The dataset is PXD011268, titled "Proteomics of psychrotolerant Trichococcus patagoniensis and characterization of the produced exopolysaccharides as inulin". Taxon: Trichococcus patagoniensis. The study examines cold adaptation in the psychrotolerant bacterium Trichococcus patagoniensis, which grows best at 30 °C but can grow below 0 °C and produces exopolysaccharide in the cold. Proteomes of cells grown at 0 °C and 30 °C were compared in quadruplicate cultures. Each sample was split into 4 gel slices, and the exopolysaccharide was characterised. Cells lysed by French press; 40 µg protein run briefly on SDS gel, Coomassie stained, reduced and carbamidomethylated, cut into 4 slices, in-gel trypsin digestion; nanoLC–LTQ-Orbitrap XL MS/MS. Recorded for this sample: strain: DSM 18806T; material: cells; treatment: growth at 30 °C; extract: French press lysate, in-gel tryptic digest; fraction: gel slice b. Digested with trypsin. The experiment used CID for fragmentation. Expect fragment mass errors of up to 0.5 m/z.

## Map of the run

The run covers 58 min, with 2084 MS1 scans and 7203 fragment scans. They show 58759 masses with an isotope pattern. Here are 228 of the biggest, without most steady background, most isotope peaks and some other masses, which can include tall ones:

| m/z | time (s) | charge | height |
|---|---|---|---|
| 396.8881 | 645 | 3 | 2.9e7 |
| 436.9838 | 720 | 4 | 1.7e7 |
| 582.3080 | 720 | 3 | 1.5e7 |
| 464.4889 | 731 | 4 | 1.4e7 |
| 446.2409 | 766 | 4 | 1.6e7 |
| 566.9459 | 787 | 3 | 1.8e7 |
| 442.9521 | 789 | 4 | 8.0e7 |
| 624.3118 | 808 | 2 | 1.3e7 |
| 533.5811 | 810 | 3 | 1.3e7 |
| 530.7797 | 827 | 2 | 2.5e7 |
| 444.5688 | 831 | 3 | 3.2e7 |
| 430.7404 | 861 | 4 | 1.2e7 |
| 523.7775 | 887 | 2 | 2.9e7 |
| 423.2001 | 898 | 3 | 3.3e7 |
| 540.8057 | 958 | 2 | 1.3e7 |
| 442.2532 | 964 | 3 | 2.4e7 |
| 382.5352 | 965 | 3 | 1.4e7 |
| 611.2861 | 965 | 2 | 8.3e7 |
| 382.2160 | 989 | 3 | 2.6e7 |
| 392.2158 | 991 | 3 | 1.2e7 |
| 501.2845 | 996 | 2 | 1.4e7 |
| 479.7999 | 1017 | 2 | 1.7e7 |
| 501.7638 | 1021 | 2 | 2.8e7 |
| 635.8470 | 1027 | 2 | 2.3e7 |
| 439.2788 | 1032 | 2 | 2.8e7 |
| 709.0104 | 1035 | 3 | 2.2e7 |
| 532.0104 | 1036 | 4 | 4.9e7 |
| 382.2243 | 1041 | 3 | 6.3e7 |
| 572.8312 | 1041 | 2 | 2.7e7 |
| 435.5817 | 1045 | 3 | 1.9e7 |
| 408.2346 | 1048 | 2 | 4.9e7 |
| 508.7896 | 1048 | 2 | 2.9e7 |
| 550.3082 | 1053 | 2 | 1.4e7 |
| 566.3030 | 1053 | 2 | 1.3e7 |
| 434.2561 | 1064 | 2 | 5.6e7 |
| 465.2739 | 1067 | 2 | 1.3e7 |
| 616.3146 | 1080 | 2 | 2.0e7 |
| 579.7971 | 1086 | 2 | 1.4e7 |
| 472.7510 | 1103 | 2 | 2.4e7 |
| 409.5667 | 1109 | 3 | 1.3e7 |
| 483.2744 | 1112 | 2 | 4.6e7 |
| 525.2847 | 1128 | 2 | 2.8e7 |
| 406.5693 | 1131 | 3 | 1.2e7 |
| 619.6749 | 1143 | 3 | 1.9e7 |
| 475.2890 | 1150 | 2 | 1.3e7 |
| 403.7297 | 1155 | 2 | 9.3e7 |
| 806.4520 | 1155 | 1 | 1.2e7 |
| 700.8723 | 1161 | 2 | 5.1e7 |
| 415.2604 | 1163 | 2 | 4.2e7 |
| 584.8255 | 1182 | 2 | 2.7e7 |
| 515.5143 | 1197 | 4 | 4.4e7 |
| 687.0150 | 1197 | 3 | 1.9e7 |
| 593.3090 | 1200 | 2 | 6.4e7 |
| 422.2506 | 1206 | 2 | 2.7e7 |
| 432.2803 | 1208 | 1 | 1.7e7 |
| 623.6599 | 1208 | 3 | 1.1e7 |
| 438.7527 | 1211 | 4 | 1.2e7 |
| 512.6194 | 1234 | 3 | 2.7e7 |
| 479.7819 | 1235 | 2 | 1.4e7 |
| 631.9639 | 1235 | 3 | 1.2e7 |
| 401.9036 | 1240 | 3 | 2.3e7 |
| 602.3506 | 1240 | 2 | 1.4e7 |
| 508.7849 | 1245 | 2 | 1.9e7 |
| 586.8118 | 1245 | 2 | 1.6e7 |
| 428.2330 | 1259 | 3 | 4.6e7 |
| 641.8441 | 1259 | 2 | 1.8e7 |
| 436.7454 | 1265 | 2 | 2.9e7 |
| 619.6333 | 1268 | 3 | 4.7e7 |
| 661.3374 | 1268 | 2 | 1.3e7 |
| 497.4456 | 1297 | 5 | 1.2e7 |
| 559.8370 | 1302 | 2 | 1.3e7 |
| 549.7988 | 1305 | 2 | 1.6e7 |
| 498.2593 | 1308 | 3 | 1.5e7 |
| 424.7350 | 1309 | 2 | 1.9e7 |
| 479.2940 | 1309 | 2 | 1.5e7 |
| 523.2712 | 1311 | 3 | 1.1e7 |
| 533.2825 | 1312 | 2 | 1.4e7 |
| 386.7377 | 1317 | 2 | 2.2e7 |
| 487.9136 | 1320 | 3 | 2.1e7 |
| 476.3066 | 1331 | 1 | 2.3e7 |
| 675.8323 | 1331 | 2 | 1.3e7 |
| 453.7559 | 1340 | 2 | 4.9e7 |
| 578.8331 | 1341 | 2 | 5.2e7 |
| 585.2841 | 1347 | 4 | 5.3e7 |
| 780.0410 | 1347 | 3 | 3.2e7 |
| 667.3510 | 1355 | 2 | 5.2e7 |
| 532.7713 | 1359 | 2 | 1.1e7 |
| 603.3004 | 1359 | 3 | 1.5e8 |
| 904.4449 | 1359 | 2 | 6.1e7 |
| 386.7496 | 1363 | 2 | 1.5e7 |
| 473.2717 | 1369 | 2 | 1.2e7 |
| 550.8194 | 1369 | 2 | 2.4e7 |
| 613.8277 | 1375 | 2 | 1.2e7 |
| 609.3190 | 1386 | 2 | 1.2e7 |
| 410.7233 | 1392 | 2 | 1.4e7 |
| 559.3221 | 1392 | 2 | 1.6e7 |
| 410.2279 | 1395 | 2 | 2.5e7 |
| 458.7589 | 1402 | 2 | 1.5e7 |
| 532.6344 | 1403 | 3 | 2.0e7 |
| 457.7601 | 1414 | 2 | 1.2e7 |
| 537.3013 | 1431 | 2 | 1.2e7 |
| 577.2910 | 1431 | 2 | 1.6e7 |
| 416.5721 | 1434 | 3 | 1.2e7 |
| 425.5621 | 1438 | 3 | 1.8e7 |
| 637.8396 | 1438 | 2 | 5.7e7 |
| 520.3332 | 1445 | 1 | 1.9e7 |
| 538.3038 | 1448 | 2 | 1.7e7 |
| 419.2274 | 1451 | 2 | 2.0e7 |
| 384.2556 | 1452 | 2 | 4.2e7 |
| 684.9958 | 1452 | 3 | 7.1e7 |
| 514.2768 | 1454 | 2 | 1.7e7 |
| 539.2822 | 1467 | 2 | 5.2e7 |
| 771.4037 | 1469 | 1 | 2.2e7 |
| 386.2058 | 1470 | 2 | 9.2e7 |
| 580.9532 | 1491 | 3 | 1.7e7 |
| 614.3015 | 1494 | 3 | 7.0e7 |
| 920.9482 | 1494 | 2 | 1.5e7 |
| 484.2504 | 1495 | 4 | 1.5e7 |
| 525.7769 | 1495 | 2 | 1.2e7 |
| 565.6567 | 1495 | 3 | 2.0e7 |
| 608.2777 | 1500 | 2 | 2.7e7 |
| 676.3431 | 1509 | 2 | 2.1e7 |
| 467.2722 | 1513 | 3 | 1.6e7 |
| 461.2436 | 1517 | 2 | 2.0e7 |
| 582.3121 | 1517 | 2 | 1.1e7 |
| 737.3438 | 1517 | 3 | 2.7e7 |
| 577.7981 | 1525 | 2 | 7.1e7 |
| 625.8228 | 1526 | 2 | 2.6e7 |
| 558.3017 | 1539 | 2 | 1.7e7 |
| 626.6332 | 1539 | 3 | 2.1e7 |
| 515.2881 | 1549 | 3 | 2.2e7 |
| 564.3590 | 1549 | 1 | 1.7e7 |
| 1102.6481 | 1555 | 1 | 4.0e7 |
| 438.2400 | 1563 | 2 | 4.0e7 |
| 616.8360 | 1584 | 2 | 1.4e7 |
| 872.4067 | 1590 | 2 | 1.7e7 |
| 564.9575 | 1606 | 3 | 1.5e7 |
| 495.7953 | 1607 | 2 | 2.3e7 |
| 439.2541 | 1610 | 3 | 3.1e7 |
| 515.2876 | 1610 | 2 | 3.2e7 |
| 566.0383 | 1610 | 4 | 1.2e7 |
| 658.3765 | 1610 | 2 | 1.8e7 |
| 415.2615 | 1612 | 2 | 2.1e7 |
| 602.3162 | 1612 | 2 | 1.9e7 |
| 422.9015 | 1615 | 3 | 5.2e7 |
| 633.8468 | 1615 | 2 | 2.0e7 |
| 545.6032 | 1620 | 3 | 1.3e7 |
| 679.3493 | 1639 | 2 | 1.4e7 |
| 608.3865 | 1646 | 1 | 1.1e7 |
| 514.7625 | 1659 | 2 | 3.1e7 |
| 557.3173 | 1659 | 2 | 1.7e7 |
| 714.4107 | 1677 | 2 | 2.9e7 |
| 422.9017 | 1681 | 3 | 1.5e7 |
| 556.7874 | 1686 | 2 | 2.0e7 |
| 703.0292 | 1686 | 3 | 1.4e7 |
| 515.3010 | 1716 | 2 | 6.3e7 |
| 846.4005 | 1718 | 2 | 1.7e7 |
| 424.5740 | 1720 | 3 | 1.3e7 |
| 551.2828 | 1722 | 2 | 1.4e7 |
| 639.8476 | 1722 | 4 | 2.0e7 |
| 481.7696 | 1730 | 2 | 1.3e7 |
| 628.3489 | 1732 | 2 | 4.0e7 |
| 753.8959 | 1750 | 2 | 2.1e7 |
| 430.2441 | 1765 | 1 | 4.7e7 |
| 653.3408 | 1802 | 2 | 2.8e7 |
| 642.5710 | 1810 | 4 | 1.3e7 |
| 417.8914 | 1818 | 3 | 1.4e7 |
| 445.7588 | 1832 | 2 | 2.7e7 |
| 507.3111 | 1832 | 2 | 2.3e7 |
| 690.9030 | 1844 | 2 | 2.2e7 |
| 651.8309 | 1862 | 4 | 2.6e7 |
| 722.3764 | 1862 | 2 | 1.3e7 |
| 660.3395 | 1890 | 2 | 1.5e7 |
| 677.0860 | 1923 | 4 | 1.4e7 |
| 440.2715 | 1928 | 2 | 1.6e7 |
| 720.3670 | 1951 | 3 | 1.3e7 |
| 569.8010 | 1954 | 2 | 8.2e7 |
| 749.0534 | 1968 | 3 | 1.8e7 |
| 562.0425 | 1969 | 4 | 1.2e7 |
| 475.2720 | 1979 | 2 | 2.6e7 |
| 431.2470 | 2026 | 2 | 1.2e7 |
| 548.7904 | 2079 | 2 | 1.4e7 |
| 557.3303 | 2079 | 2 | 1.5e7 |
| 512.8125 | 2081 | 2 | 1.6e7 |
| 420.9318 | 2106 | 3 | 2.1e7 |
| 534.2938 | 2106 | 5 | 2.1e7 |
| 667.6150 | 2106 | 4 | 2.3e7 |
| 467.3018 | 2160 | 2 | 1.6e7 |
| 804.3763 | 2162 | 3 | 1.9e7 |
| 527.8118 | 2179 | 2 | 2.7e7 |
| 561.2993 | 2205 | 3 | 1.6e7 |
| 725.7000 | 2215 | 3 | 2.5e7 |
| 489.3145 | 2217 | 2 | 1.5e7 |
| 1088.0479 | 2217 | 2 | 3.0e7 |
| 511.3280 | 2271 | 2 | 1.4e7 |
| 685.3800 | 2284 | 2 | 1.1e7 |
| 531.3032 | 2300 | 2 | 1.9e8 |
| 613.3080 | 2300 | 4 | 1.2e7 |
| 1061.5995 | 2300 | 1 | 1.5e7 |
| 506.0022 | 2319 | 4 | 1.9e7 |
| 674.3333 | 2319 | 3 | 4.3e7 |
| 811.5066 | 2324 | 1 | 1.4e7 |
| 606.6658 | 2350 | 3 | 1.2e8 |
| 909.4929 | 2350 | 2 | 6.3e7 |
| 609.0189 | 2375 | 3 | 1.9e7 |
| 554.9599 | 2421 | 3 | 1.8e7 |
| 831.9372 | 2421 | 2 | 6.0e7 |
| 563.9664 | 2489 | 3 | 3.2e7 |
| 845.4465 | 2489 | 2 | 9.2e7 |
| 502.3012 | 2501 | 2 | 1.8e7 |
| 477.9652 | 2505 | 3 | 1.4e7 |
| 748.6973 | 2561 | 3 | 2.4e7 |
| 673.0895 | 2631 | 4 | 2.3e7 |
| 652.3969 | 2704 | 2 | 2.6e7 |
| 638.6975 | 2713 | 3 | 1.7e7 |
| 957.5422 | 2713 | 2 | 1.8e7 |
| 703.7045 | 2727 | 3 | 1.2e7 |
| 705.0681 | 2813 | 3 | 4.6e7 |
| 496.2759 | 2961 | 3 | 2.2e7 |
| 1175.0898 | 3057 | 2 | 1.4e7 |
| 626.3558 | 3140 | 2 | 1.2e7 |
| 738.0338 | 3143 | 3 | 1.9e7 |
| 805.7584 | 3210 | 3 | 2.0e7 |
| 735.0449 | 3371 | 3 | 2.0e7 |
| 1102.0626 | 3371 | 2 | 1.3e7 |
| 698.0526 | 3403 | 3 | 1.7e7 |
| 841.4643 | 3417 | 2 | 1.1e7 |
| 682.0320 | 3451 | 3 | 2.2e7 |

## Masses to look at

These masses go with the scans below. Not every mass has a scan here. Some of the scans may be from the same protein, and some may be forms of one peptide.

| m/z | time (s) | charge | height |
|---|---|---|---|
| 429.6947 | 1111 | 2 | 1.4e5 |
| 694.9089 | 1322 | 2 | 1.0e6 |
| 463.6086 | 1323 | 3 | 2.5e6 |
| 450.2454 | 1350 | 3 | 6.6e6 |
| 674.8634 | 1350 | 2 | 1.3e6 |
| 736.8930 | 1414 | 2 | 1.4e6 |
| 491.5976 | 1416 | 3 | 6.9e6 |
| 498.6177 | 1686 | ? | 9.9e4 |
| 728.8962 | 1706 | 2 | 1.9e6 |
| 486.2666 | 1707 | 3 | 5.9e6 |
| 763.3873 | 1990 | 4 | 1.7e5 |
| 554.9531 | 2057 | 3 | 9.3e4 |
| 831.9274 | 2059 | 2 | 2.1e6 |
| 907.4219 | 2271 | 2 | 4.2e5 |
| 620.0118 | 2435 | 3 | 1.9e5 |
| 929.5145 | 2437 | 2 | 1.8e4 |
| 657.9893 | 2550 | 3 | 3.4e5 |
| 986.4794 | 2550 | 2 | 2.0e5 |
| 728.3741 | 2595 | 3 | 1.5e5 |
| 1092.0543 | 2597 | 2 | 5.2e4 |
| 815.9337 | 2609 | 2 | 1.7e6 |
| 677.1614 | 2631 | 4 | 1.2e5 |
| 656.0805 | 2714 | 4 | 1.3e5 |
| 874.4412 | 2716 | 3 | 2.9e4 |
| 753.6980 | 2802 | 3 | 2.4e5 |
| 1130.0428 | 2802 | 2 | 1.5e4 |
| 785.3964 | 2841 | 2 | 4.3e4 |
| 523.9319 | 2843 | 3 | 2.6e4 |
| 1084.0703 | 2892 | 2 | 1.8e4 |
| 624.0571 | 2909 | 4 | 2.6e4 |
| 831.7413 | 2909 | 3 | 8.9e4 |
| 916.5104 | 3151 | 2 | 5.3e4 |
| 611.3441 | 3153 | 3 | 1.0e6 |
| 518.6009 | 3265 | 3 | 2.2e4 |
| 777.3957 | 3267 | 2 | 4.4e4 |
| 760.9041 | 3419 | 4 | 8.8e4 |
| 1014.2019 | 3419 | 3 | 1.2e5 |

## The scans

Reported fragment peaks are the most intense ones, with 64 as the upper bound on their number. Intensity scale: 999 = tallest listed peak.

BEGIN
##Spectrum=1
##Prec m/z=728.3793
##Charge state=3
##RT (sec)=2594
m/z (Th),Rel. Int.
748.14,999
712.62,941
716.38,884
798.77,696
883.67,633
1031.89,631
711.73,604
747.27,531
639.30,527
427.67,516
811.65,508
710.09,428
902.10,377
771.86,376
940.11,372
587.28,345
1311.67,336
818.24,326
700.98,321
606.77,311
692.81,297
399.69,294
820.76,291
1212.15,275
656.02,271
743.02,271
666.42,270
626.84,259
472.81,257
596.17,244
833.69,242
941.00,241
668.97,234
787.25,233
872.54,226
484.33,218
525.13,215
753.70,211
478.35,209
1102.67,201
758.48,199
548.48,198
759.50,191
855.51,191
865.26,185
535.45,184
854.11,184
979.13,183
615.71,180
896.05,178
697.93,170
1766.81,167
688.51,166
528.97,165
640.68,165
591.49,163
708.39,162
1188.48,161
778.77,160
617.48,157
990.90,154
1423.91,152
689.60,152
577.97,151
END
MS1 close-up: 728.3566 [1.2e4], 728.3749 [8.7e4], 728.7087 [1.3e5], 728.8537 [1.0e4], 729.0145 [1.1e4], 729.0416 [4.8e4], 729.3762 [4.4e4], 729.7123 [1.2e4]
Proposed peptide: FTLYAM[Oxidation]PDQEVLATGIIER 0.99
Source protein: Acetate kinase (ackA, A0A2T5IR71)
Assigned peaks: 748.14 (b13^2), 712.62 (b12^2), 798.77 (b14^2), 883.67 (b16^2), 587.28 (y5), 1311.67 (b11), 606.77 (b10^2), 596.17 (b5), 872.54 (y8), 525.13 (b4), 855.51 (y8-17), 1766.81 (b16), 688.51 (y6)

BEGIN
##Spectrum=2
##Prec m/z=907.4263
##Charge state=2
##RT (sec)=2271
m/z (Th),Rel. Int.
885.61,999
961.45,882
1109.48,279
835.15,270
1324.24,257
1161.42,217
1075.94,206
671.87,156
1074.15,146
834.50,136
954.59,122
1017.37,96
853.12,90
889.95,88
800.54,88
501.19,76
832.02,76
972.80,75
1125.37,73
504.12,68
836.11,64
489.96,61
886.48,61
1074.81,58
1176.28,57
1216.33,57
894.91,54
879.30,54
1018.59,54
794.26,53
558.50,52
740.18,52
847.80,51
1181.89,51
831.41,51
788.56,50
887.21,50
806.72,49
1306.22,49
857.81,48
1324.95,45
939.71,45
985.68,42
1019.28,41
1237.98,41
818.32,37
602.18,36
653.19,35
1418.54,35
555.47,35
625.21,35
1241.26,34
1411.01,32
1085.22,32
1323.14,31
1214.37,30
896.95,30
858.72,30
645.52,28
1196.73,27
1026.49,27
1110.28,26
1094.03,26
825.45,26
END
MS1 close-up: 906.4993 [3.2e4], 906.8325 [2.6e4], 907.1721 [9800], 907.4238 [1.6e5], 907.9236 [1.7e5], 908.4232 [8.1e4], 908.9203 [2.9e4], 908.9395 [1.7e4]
Proposed peptide: VNYLYSIPM[Oxidation]DYYEK 0.99
Source protein: Acetate kinase (ackA, A0A2T5IR71)
Assigned peaks: 961.45 (y7), 835.15 (b7-18), 1324.24 (y10), 1161.42 (y9), 1074.15 (y8), 853.12 (b7), 800.54 (y12^2), 489.96 (b4), 740.18 (b6), 1306.22 (y10-18), 602.18 (y4), 653.19 (b5), 625.21 (a5)

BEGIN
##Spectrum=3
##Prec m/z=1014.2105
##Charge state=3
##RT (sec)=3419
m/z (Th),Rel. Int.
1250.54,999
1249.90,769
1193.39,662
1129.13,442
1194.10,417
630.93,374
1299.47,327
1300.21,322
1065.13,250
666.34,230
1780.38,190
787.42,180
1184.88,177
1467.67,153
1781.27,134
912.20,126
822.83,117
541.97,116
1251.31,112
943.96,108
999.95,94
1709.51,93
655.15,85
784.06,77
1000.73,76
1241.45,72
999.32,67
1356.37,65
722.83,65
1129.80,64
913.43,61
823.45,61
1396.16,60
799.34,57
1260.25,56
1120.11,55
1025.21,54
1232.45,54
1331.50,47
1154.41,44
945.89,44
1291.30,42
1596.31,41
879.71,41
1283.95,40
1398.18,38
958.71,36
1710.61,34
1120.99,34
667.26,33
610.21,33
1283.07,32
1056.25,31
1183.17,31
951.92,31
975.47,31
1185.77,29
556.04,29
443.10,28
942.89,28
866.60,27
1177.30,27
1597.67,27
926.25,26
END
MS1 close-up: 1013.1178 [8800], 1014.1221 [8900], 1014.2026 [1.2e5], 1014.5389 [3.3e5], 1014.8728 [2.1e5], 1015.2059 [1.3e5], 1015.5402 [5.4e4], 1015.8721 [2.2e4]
Proposed peptide: VDDLVLEQIEELAELAPLHNPANATGIR 0.99
Source protein: Acetate kinase (ackA, A0A2T5IR71)
Assigned peaks: 1250.54 (y23^2), 1193.39 (y22^2), 1129.13 (y21^2), 630.93 (y6), 1299.47 (y24^2), 1065.13 (y20^2), 666.34 (y13^2), 787.42 (y15^2), 1184.88 (y22-17^2 or y22-18^2), 1467.67 (b13), 912.20 (b8), 822.83 (y16^2), 541.97 (b5), 943.96 (y18^2), 1709.51 (b15), 655.15 (b6), 784.06 (b7), 999.32 (y19-18^2), 722.83 (y14^2), 1260.25 (y12), 1025.21 (b9), 1331.50 (y13), 1154.41 (b10), 1710.61 (b15 13C), 443.10 (b4)

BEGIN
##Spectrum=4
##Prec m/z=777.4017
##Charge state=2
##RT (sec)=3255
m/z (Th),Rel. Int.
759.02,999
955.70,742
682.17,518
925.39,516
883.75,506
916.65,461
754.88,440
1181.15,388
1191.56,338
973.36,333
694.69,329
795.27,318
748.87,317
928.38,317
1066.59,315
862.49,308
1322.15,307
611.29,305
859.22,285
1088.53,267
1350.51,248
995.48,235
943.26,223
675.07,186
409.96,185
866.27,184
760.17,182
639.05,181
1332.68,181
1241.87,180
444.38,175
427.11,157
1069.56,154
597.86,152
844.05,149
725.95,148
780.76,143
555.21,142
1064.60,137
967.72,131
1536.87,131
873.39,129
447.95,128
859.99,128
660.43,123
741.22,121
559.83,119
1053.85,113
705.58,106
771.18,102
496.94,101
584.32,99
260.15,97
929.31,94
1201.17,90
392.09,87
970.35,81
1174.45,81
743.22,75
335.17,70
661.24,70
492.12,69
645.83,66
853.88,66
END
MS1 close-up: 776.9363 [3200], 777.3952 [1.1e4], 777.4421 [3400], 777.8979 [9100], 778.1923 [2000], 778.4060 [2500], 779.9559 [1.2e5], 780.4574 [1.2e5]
Proposed peptide: SGDIDASLIAYLMGK 0.99
Source protein: Acetate kinase (ackA, A0A2T5IR71)
Assigned peaks: 759.02 (b8), 682.17 (y6), 925.39 (b10-18), 1181.15 (y11), 795.27 (y7), 1066.59 (y10), 611.29 (y5), 1350.51 (b13), 995.48 (y9), 943.26 (b10), 760.17 (b8 13C), 447.95 (y4), 741.22 (b8-18), 705.58 (y13^2), 260.15 (b3), 335.17 (y3), 645.83 (b7)

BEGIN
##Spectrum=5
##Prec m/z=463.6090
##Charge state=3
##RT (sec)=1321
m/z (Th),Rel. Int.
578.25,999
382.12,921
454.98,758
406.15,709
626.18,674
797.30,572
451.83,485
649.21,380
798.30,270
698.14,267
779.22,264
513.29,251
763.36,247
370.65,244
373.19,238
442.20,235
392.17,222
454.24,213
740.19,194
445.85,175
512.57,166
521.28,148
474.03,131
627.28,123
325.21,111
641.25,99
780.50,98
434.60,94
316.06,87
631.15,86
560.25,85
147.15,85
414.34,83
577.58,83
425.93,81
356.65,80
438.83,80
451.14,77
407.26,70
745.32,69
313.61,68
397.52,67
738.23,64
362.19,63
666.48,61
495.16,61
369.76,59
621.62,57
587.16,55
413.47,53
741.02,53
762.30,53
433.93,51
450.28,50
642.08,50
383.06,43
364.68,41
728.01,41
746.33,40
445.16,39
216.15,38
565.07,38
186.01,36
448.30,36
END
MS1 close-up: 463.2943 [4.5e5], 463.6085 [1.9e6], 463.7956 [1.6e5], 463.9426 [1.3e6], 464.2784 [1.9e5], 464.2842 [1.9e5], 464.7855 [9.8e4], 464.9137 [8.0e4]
Proposed peptide: SKIIAINAGSSSLK 0.99
Source protein: Acetate kinase (ackA, A0A2T5IR71)
Assigned peaks: 578.25 (y6), 382.12 (y8^2), 406.15 (b8^2), 626.18 (b6), 649.21 (y7), 513.29 (b5), 763.36 (y8), 370.65 (b7^2), 442.20 (b4), 521.28 (y5), 627.28 (b6 13C), 325.21 (y7^2), 434.60 (b9^2 or y13^3), 560.25 (y6-18), 147.15 (y1), 425.93 (b9-18^2), 438.83 (y9^2), 495.16 (b5-18), 216.15 (b2)

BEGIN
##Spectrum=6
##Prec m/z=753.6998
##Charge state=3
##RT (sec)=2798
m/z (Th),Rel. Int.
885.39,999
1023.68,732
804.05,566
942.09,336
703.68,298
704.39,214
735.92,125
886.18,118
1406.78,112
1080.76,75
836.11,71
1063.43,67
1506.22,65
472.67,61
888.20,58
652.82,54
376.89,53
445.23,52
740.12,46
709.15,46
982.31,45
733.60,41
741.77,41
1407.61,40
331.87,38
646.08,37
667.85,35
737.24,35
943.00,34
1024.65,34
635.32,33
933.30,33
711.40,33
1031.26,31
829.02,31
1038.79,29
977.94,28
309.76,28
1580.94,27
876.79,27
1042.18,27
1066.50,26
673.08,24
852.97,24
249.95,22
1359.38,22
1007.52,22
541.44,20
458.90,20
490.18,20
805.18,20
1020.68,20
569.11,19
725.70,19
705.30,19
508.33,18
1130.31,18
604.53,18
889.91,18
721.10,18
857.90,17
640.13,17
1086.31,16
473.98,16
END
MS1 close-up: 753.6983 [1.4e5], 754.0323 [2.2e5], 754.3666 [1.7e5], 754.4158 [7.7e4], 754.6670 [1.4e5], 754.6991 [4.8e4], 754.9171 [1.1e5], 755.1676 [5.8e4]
Compared with scan 2, this peptide measures about 445.24 Da heavier. Shared peaks include scan 2's b4 and b6. Moved by the same mass: that scan's y7 to 1406.78 (y11 here).
Proposed peptide: VNYLYSIPMDYYEKYAAR 0.99
Source protein: Acetate kinase (ackA, A0A2T5IR71)
Assigned peaks: 885.39 (y14^2), 1023.68 (y16^2), 804.05 (y13^2), 942.09 (y15^2), 703.68 (y11^2), 1406.78 (y11), 376.89 (b3), 740.12 (b6), 1407.61 (y11 13C), 737.24 (y6), 635.32 (b5-18), 1359.38 (b11), 1007.52 (b16^2), 541.44 (b9^2), 490.18 (b4)

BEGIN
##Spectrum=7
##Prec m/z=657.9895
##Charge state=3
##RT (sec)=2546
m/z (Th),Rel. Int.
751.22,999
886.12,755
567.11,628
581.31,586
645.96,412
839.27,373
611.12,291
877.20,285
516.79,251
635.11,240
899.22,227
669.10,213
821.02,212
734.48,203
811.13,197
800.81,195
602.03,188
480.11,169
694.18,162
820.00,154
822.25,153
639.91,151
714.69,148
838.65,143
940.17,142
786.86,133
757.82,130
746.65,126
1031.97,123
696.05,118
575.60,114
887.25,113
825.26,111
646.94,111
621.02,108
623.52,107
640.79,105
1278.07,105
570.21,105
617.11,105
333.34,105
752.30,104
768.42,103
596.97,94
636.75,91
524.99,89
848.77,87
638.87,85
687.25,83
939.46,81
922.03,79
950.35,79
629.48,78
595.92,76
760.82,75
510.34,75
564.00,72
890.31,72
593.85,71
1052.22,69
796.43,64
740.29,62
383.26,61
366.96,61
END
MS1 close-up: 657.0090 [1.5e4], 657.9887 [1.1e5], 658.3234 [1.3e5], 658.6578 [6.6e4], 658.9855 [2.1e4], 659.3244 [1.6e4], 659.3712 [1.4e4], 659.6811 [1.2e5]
Proposed peptide: SIDTSMGFTPLAGITM[Oxidation]GTR 0.99
Source protein: Acetate kinase (ackA, A0A2T5IR71)
Assigned peaks: 751.22 (y7), 886.12 (y17^2), 567.11 (y11^2), 581.31 (y5), 839.27 (b8), 611.12 (b12^2), 516.79 (y10^2), 635.11 (b6), 899.22 (b18^2), 669.10 (y13^2), 480.11 (y4), 694.18 (y6), 822.25 (y8), 639.91 (b13^2), 940.17 (b9), 746.65 (b15^2), 575.60 (b11^2), 617.11 (b6-18), 752.30 (y7 13C), 848.77 (b17^2), 687.25 (b14-18^2), 890.31 (b18-18^2)

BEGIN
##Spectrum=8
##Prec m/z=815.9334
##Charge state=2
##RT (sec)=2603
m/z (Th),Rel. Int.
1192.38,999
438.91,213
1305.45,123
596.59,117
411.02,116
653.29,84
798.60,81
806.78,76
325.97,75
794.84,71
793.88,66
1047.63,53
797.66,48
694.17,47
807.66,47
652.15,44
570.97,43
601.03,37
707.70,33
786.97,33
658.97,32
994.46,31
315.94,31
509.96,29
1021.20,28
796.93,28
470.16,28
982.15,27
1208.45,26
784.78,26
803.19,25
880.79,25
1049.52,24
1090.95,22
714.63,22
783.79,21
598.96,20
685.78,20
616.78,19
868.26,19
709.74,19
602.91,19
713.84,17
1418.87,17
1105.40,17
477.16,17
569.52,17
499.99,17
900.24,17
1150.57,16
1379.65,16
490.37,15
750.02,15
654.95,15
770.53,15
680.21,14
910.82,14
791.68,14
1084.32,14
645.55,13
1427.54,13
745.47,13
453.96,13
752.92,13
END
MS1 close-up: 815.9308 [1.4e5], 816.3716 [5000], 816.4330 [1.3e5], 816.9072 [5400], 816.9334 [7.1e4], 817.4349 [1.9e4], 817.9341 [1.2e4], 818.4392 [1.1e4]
Proposed peptide: VLLIPTDEEMMIAR 0.99
Source protein: Acetate kinase (ackA, A0A2T5IR71)
Assigned peaks: 1192.38 (y10), 438.91 (b4), 1305.45 (y11), 596.59 (y10^2), 411.02 (a4), 653.29 (y11^2), 806.78 (p-18^2), 325.97 (b3), 994.46 (y8)

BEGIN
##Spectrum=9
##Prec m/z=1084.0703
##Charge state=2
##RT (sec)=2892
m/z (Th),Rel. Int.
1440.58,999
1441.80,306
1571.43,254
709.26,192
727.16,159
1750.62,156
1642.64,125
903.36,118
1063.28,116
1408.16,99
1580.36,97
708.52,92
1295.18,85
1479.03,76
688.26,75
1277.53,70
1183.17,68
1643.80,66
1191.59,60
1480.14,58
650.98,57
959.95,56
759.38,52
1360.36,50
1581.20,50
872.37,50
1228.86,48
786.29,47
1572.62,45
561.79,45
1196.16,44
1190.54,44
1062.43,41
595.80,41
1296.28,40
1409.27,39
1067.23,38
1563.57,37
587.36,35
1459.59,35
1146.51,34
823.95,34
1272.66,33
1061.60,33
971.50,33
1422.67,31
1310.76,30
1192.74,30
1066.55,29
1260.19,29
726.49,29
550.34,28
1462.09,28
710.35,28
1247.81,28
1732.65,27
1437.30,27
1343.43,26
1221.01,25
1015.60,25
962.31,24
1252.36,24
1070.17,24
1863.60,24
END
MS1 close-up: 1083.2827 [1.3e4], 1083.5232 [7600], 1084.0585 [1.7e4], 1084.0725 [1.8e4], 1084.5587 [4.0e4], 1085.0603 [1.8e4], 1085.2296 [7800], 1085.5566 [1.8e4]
Against scan 1, this peptide measures about 15.99 Da lighter. Recurring here: scan 1's y5, y6 and y8. Moved by the same mass: scan 1's b11 to 1295.18, b16 to 1750.62.
Proposed peptide: FTLYAMPDQEVLATGIIER 0.90
Source protein: Acetate kinase (ackA, A0A2T5IR71)
Assigned peaks: 1440.58 (y13), 1571.43 (y14), 709.26 (b6-18), 727.16 (b6), 1750.62 (b16), 1642.64 (y15), 903.36 (y16^2), 1580.36 (b14), 1295.18 (b11), 688.26 (y6), 1277.53 (b11-18), 1643.80 (y15 13C), 959.95 (y17^2), 759.38 (y7), 1581.20 (b14 13C), 872.37 (y8), 786.29 (y14^2), 1572.62 (y14 13C), 1196.16 (b10), 1296.28 (b11 13C), 1067.23 (b9), 1563.57 (b14-17), 587.36 (y5), 971.50 (y9), 1422.67 (y13-18), 710.35 (b6-18 13C), 1732.65 (b16-18), 1343.43 (y12), 1863.60 (b17)

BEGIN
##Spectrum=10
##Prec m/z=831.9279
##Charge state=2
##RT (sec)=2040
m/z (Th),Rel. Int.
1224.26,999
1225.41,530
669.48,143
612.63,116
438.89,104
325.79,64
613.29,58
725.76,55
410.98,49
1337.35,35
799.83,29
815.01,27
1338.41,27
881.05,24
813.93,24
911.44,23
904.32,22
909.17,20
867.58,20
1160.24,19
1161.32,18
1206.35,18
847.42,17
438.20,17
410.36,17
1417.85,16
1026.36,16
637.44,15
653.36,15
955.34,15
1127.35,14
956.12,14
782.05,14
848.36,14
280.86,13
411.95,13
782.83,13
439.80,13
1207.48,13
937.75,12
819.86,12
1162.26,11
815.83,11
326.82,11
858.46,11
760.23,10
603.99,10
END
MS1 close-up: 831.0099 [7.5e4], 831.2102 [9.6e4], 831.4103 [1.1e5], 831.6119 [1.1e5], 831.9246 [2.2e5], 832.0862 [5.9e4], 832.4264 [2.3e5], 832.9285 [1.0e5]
Against scan 8, this peptide measures about 31.99 Da heavier. Shared peaks include that scan's b3 and b4. Moved by the same mass, divided by the ion's charge: that scan's y10 to 1224.26, y10^2 to 612.63, y11 to 1337.35, y11^2 to 669.48.
Proposed peptide: VLLIPTDEEM[Oxidation]M[Oxidation]IAR 0.99
Source protein: Acetate kinase (ackA, A0A2T5IR71)
Assigned peaks: 1224.26 (y10), 1225.41 (y10 13C), 669.48 (y11^2), 612.63 (y10^2), 438.89 (b4), 325.79 (b3), 725.76 (y12^2), 410.98 (a4), 1337.35 (y11), 1338.41 (y11 13C), 881.05 (b8), 439.80 (b4 13C)

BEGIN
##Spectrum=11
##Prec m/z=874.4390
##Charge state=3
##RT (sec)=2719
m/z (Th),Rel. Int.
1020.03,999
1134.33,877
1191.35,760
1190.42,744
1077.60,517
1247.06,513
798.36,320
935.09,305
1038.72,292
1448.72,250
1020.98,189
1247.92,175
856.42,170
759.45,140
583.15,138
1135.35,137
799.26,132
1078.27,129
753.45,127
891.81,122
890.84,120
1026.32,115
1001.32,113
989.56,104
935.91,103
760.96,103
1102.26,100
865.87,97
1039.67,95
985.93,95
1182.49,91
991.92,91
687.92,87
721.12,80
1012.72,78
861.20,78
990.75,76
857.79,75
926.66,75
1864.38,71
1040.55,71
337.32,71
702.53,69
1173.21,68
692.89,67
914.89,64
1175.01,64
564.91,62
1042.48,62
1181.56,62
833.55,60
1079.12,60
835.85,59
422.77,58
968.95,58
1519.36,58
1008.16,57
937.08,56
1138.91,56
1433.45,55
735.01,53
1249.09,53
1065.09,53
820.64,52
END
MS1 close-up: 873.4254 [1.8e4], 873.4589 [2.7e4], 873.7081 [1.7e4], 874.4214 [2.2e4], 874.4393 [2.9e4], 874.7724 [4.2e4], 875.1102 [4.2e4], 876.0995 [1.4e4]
Proposed peptide: KIIIDGISWFGC[Carbamidomethyl]EIDDEKNNVR 0.99
Source protein: Acetate kinase (ackA, A0A2T5IR71)
Assigned peaks: 1020.03 (y17^2), 1134.33 (y19^2), 1190.42 (y20^2), 1077.60 (y18^2), 1247.06 (y21^2), 798.36 (y13^2), 935.09 (y15^2), 1448.72 (y12), 856.42 (y7-18), 759.45 (y6), 583.15 (b5), 753.45 (b7), 891.81 (y14^2), 989.56 (y8), 1102.26 (y9), 865.87 (b15-18^2 or b15-17^2), 991.92 (y16^2), 990.75 (y8 13C), 337.32 (b3-18), 1181.56 (y20-18^2)

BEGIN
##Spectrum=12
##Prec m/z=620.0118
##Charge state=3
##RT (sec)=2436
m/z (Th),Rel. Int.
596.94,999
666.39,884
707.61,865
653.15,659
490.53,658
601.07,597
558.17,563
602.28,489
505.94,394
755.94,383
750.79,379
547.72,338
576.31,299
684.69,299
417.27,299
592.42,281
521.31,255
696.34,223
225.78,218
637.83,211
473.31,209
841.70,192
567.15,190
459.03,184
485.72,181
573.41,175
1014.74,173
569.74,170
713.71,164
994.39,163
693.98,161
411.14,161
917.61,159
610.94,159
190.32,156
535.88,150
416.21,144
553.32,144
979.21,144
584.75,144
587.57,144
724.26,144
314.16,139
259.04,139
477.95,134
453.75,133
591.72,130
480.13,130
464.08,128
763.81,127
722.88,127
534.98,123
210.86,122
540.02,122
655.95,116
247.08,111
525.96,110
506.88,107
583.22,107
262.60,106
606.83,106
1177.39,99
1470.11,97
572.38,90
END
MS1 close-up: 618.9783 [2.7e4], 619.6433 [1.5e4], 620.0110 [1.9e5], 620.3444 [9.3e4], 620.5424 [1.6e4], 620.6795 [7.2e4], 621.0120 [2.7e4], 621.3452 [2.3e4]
Proposed peptide: VKVLLIPTDEEMMIAR 0.90
Source protein: Acetate kinase (ackA, A0A2T5IR71)
Assigned peaks: 596.94 (y10^2), 666.39 (b6), 490.53 (y4 or b9^2), 750.79 (b13^2 or y6), 763.81 (b7)

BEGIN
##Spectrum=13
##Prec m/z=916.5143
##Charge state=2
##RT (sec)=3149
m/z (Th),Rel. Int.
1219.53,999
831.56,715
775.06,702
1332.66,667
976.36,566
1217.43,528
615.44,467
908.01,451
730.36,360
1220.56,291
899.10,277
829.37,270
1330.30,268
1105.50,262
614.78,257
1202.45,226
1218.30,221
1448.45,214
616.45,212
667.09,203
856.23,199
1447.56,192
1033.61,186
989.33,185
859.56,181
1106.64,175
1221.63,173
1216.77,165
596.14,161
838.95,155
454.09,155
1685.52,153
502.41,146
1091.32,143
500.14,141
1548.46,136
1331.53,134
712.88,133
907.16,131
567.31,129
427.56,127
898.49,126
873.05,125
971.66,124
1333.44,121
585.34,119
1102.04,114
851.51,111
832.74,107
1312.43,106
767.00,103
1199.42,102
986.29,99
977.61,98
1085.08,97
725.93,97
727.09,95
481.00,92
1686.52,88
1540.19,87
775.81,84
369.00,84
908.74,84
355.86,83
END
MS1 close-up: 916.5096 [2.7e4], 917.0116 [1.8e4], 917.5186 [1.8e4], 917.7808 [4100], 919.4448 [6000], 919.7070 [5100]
Proposed peptide: LGITDINEFVDILNKK 0.99
Source protein: Acetate kinase (ackA, A0A2T5IR71)
Assigned peaks: 1219.53 (y10), 831.56 (y14^2), 775.06 (y13^2), 1332.66 (y11), 976.36 (y8), 1217.43 (b11), 615.44 (y5), 730.36 (y6), 1220.56 (y10 13C), 829.37 (y7), 1105.50 (y9), 1202.45 (y10-17), 1218.30 (b11 13C), 1448.45 (y12 13C), 616.45 (y5 13C), 667.09 (y11^2), 856.23 (b8), 1447.56 (y12), 1106.64 (y9 13C), 502.41 (y4), 500.14 (b5), 1548.46 (y13), 585.34 (a6), 1312.43 (b12-18), 1199.42 (b11-18), 986.29 (b9-17)

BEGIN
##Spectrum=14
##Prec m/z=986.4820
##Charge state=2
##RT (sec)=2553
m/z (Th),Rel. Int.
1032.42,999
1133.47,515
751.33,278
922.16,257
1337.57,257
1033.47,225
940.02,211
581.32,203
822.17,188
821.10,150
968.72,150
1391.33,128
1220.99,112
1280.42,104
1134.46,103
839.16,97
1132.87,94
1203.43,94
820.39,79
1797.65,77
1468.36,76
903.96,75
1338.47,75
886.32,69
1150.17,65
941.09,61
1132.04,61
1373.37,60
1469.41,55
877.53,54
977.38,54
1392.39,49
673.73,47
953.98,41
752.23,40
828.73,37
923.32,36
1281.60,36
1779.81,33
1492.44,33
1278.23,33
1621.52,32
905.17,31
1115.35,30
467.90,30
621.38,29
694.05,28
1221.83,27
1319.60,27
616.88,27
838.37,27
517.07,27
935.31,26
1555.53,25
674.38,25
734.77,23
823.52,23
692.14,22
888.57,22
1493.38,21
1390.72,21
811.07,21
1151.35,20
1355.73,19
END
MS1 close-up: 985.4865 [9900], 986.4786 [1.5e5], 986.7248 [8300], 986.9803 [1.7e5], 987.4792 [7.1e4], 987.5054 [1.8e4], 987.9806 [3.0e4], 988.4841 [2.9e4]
Same neutral mass as scan 7, in a different charge state and at about the same time. Recurring here: scan 7's b8, b9, y5, y6, y7, y8 and y17^2.
Proposed peptide: SIDTSMGFTPLAGITM[Oxidation]GTR 0.99
Source protein: Acetate kinase (ackA, A0A2T5IR71)
Assigned peaks: 1032.42 (y10), 1133.47 (y11), 751.33 (y7), 922.16 (b9-18), 1337.57 (y13), 1033.47 (y10 13C), 940.02 (b9), 581.32 (y5), 822.17 (y8), 821.10 (b8-18), 1391.33 (b14), 1280.42 (y12), 1134.46 (y11 13C), 839.16 (b8), 1203.43 (b12-18), 1797.65 (b18), 1338.47 (y13 13C), 886.32 (y17^2), 1150.17 (b11), 941.09 (b9 13C), 1373.37 (b14-18), 977.38 (p-18^2), 1392.39 (b14 13C), 752.23 (y7 13C), 828.73 (y16^2), 923.32 (b9-18 13C), 1281.60 (y12 13C), 1779.81 (b18-18), 1492.44 (b15), 1278.23 (b13), 1621.52 (b16-18), 1115.35 (y11-18), 694.05 (y6), 1319.60 (y13-18), 935.31 (y9), 1555.53 (y15), 734.77 (y14^2), 692.14 (b7), 1493.38 (b15 13C), 811.07 (a8), 1151.35 (b11 13C)

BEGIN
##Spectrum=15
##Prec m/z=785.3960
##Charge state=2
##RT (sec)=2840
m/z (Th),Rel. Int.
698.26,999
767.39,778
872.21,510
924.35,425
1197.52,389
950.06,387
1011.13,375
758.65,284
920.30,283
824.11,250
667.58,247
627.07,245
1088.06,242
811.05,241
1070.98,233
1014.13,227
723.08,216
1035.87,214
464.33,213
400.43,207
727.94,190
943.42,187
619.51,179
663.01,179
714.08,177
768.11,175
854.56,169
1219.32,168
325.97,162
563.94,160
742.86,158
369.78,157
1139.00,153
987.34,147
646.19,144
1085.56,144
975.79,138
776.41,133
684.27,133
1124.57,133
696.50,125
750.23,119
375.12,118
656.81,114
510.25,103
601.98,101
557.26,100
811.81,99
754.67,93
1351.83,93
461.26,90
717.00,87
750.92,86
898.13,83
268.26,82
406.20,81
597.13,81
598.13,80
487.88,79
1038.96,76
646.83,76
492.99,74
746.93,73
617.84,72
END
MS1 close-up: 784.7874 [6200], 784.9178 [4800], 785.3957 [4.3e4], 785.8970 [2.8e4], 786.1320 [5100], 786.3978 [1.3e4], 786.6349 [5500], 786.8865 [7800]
Relative to scan 4, the neutral mass is about 15.99 Da heavier. Recurring here: that scan's b7 and b10. Shifted by that mass: that scan's y4 to 464.33, y5 to 627.07, y6 to 698.26, y7 to 811.05, y9 to 1011.13.
Proposed peptide: SGDIDASLIAYLM[Oxidation]GK 0.99
Source protein: Acetate kinase (ackA, A0A2T5IR71)
Assigned peaks: 698.26 (y6), 872.21 (b9), 924.35 (y8), 1197.52 (y11), 1011.13 (y9), 627.07 (y5), 811.05 (y7), 464.33 (y4), 943.42 (b10), 1219.32 (b12), 646.19 (b7), 776.41 (p-18^2), 406.20 (y7^2), 487.88 (b5), 646.83 (y12-18^2)

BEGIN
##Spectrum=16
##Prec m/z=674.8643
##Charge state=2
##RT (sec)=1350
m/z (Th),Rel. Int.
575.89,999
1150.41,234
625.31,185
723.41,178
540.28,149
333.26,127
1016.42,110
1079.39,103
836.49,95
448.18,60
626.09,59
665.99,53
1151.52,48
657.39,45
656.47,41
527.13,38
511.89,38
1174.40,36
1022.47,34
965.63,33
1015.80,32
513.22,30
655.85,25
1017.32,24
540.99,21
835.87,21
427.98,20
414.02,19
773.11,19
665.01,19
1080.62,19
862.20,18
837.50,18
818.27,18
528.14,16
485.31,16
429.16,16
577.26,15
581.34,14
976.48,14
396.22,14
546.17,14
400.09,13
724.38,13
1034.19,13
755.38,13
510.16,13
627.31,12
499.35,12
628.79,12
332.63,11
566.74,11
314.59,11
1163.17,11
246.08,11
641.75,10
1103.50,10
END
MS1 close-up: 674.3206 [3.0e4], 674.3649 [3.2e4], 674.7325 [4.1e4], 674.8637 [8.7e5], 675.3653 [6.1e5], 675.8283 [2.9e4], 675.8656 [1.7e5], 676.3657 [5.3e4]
Proposed peptide: VVAGGEIFKDSAR 0.99
Source protein: Acetate kinase (ackA, A0A2T5IR71)
Assigned peaks: 575.89 (y11^2), 1150.41 (y11), 625.31 (y12^2), 723.41 (y6), 540.28 (y10^2), 333.26 (y3), 1016.42 (b10), 1079.39 (y10), 836.49 (y7), 448.18 (y4), 665.99 (p-18^2), 1151.52 (y11 13C), 511.89 (y9^2), 1174.40 (b12), 1022.47 (y9), 965.63 (y8), 513.22 (b6), 1017.32 (b10 13C), 837.50 (y7 13C), 724.38 (y6 13C)

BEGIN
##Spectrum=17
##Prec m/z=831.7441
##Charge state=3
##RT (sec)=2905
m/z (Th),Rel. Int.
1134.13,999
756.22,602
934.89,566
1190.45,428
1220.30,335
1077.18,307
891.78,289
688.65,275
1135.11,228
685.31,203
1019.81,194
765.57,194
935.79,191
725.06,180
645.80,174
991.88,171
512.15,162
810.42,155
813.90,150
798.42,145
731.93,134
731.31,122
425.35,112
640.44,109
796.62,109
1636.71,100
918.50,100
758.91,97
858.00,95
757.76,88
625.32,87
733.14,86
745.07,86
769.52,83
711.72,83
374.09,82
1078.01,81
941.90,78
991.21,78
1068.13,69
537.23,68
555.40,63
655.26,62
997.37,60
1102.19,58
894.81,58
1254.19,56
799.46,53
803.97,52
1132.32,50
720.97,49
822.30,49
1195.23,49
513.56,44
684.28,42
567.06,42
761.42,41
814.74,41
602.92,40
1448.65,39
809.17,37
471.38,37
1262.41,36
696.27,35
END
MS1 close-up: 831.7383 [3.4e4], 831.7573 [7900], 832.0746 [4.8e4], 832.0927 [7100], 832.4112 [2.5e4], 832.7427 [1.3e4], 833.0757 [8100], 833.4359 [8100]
Compared with scan 11, the neutral mass is about 128.08 Da lighter. The peaks in common include scan 11's y13^2, y14^2, y15^2, y16^2, y17^2, y18^2, y19^2 and y20^2. Shifted by that mass: scan 11's b7 to 625.32 (b6 here).
Proposed peptide: IIIDGISWFGC[Carbamidomethyl]EIDDEKNNVR 0.99
Source protein: Acetate kinase (ackA, A0A2T5IR71)
Assigned peaks: 1134.13 (y19^2), 756.22 (y19^3), 934.89 (y15^2), 1190.45 (y20^2), 1077.18 (y18^2), 891.78 (y14^2), 1019.81 (y17^2), 725.06 (y12^2), 991.88 (y16^2), 512.15 (b5), 810.42 (b14^2), 798.42 (y13^2), 625.32 (b6), 1448.65 (y12)

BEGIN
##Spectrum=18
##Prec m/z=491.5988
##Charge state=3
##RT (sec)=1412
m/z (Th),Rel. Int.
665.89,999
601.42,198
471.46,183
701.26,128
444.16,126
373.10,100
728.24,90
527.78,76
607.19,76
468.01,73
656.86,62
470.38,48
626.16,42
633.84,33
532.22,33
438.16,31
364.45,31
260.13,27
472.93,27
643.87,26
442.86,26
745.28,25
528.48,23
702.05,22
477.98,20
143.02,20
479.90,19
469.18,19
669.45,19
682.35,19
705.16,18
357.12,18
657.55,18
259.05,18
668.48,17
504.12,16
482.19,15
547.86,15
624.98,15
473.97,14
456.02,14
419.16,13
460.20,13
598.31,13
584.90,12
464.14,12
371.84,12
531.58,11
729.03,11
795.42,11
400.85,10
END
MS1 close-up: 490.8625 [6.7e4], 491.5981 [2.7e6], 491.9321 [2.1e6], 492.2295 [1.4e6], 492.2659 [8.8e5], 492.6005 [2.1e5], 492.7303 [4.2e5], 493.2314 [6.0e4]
Proposed peptide: AAEM[Oxidation]LGRPIEELK 0.99
Source protein: Acetate kinase (ackA, A0A2T5IR71)
Assigned peaks: 665.89 (y11^2), 601.42 (y10^2), 471.46 (y8^2), 701.26 (y12^2), 444.16 (y11^3), 373.10 (b7^2), 728.24 (y6), 527.78 (y9^2), 607.19 (b11^2), 468.01 (y12^3), 656.86 (y11-18^2), 532.22 (b5), 260.13 (y2), 442.86 (y7^2), 745.28 (b7)

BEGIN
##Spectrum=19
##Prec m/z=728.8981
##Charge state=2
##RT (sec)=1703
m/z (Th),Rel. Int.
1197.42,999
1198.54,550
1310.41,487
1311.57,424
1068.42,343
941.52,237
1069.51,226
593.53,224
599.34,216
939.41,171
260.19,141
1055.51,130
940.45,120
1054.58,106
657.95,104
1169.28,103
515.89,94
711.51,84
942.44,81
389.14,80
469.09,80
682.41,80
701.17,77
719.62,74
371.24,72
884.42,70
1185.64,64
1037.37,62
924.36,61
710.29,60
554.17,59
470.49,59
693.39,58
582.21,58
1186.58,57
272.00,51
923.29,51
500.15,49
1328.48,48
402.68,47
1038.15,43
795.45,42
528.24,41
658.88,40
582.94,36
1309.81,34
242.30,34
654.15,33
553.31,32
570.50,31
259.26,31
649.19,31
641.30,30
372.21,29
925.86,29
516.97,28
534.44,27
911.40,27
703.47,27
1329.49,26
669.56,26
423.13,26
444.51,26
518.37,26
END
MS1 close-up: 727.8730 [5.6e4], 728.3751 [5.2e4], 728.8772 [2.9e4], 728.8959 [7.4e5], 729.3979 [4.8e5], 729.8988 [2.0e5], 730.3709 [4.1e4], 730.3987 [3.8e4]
Compared with scan 18, the neutral mass is about 15.99 Da lighter. Shared peaks include scan 18's y2. Shifted by that mass, divided by the ion's charge: that scan's b5 to 515.89, b11^2 to 599.34, y10^2 to 593.53, y11^2 to 657.95, y12^2 to 693.39.
Proposed peptide: AAEMLGRPIEELK 0.99
Source protein: Acetate kinase (ackA, A0A2T5IR71)
Assigned peaks: 1197.42 (b11), 1198.54 (b11 13C), 1310.41 (b12), 1311.57 (b12 13C), 1068.42 (b10), 941.52 (y8), 1069.51 (b10 13C), 593.53 (y10^2), 599.34 (b11^2), 939.41 (b9), 260.19 (y2), 940.45 (b9 13C), 1054.58 (y9), 657.95 (y11^2), 515.89 (b5), 942.44 (y8 13C), 389.14 (y3), 371.24 (y3-18), 884.42 (y7), 1185.64 (y10), 924.36 (y8-17), 710.29 (y6-18), 693.39 (y12^2), 1186.58 (y10 13C), 272.00 (b3), 500.15 (y4-18), 516.97 (b5 13C), 911.40 (a9), 518.37 (y4)

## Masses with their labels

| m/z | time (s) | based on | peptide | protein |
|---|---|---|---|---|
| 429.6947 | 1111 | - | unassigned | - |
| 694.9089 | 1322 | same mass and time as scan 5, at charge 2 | SKIIAINAGSSSLK | ackA |
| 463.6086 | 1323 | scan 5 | SKIIAINAGSSSLK | ackA |
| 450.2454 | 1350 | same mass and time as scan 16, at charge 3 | VVAGGEIFKDSAR | ackA |
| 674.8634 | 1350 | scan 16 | VVAGGEIFKDSAR | ackA |
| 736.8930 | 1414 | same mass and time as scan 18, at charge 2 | AAEM[Oxidation]LGRPIEELK | ackA |
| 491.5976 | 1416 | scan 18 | AAEM[Oxidation]LGRPIEELK | ackA |
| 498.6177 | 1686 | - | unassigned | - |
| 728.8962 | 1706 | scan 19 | AAEMLGRPIEELK | ackA |
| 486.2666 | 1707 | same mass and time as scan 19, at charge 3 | AAEMLGRPIEELK | ackA |
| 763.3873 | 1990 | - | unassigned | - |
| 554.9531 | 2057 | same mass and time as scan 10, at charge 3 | VLLIPTDEEM[Oxidation]M[Oxidation]IAR | ackA |
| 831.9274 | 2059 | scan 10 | VLLIPTDEEM[Oxidation]M[Oxidation]IAR | ackA |
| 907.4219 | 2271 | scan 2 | VNYLYSIPM[Oxidation]DYYEK | ackA |
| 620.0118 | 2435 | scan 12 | VKVLLIPTDEEMMIAR | ackA |
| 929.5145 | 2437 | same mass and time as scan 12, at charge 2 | VKVLLIPTDEEMMIAR | ackA |
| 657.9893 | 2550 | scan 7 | SIDTSMGFTPLAGITM[Oxidation]GTR | ackA |
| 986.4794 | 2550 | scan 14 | SIDTSMGFTPLAGITM[Oxidation]GTR | ackA |
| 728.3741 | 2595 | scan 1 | FTLYAM[Oxidation]PDQEVLATGIIER | ackA |
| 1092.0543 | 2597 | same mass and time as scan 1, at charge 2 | FTLYAM[Oxidation]PDQEVLATGIIER | ackA |
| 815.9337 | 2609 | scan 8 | VLLIPTDEEMMIAR | ackA |
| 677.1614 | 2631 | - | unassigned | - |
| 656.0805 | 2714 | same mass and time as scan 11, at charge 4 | KIIIDGISWFGC[Carbamidomethyl]EIDDEKNNVR | ackA |
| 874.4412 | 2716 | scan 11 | KIIIDGISWFGC[Carbamidomethyl]EIDDEKNNVR | ackA |
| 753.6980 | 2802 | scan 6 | VNYLYSIPMDYYEKYAAR | ackA |
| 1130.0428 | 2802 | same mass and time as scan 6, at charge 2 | VNYLYSIPMDYYEKYAAR | ackA |
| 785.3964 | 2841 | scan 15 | SGDIDASLIAYLM[Oxidation]GK | ackA |
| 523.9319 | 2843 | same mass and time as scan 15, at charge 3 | SGDIDASLIAYLM[Oxidation]GK | ackA |
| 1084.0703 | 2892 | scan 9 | FTLYAMPDQEVLATGIIER | ackA |
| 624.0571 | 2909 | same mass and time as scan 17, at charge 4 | IIIDGISWFGC[Carbamidomethyl]EIDDEKNNVR | ackA |
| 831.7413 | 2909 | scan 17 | IIIDGISWFGC[Carbamidomethyl]EIDDEKNNVR | ackA |
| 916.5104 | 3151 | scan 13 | LGITDINEFVDILNKK | ackA |
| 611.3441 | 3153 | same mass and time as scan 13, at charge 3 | LGITDINEFVDILNKK | ackA |
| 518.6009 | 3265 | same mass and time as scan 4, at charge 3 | SGDIDASLIAYLMGK | ackA |
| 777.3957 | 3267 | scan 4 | SGDIDASLIAYLMGK | ackA |
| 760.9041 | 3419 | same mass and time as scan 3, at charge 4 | VDDLVLEQIEELAELAPLHNPANATGIR | ackA |
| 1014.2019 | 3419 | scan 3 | VDDLVLEQIEELAELAPLHNPANATGIR | ackA |

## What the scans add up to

- Scans 1, 2, 3, 4, 5, 6, 7, 8, 9, 10, 11, 12, 13, 14, 15, 16, 17, 18 and 19: 14 peptides of Acetate kinase (ackA, A0A2T5IR71). These scans cover residues 2-34, 91-131, 157-174, 190-202, 222-271, 341-362 and 375-390 of its 396 residues.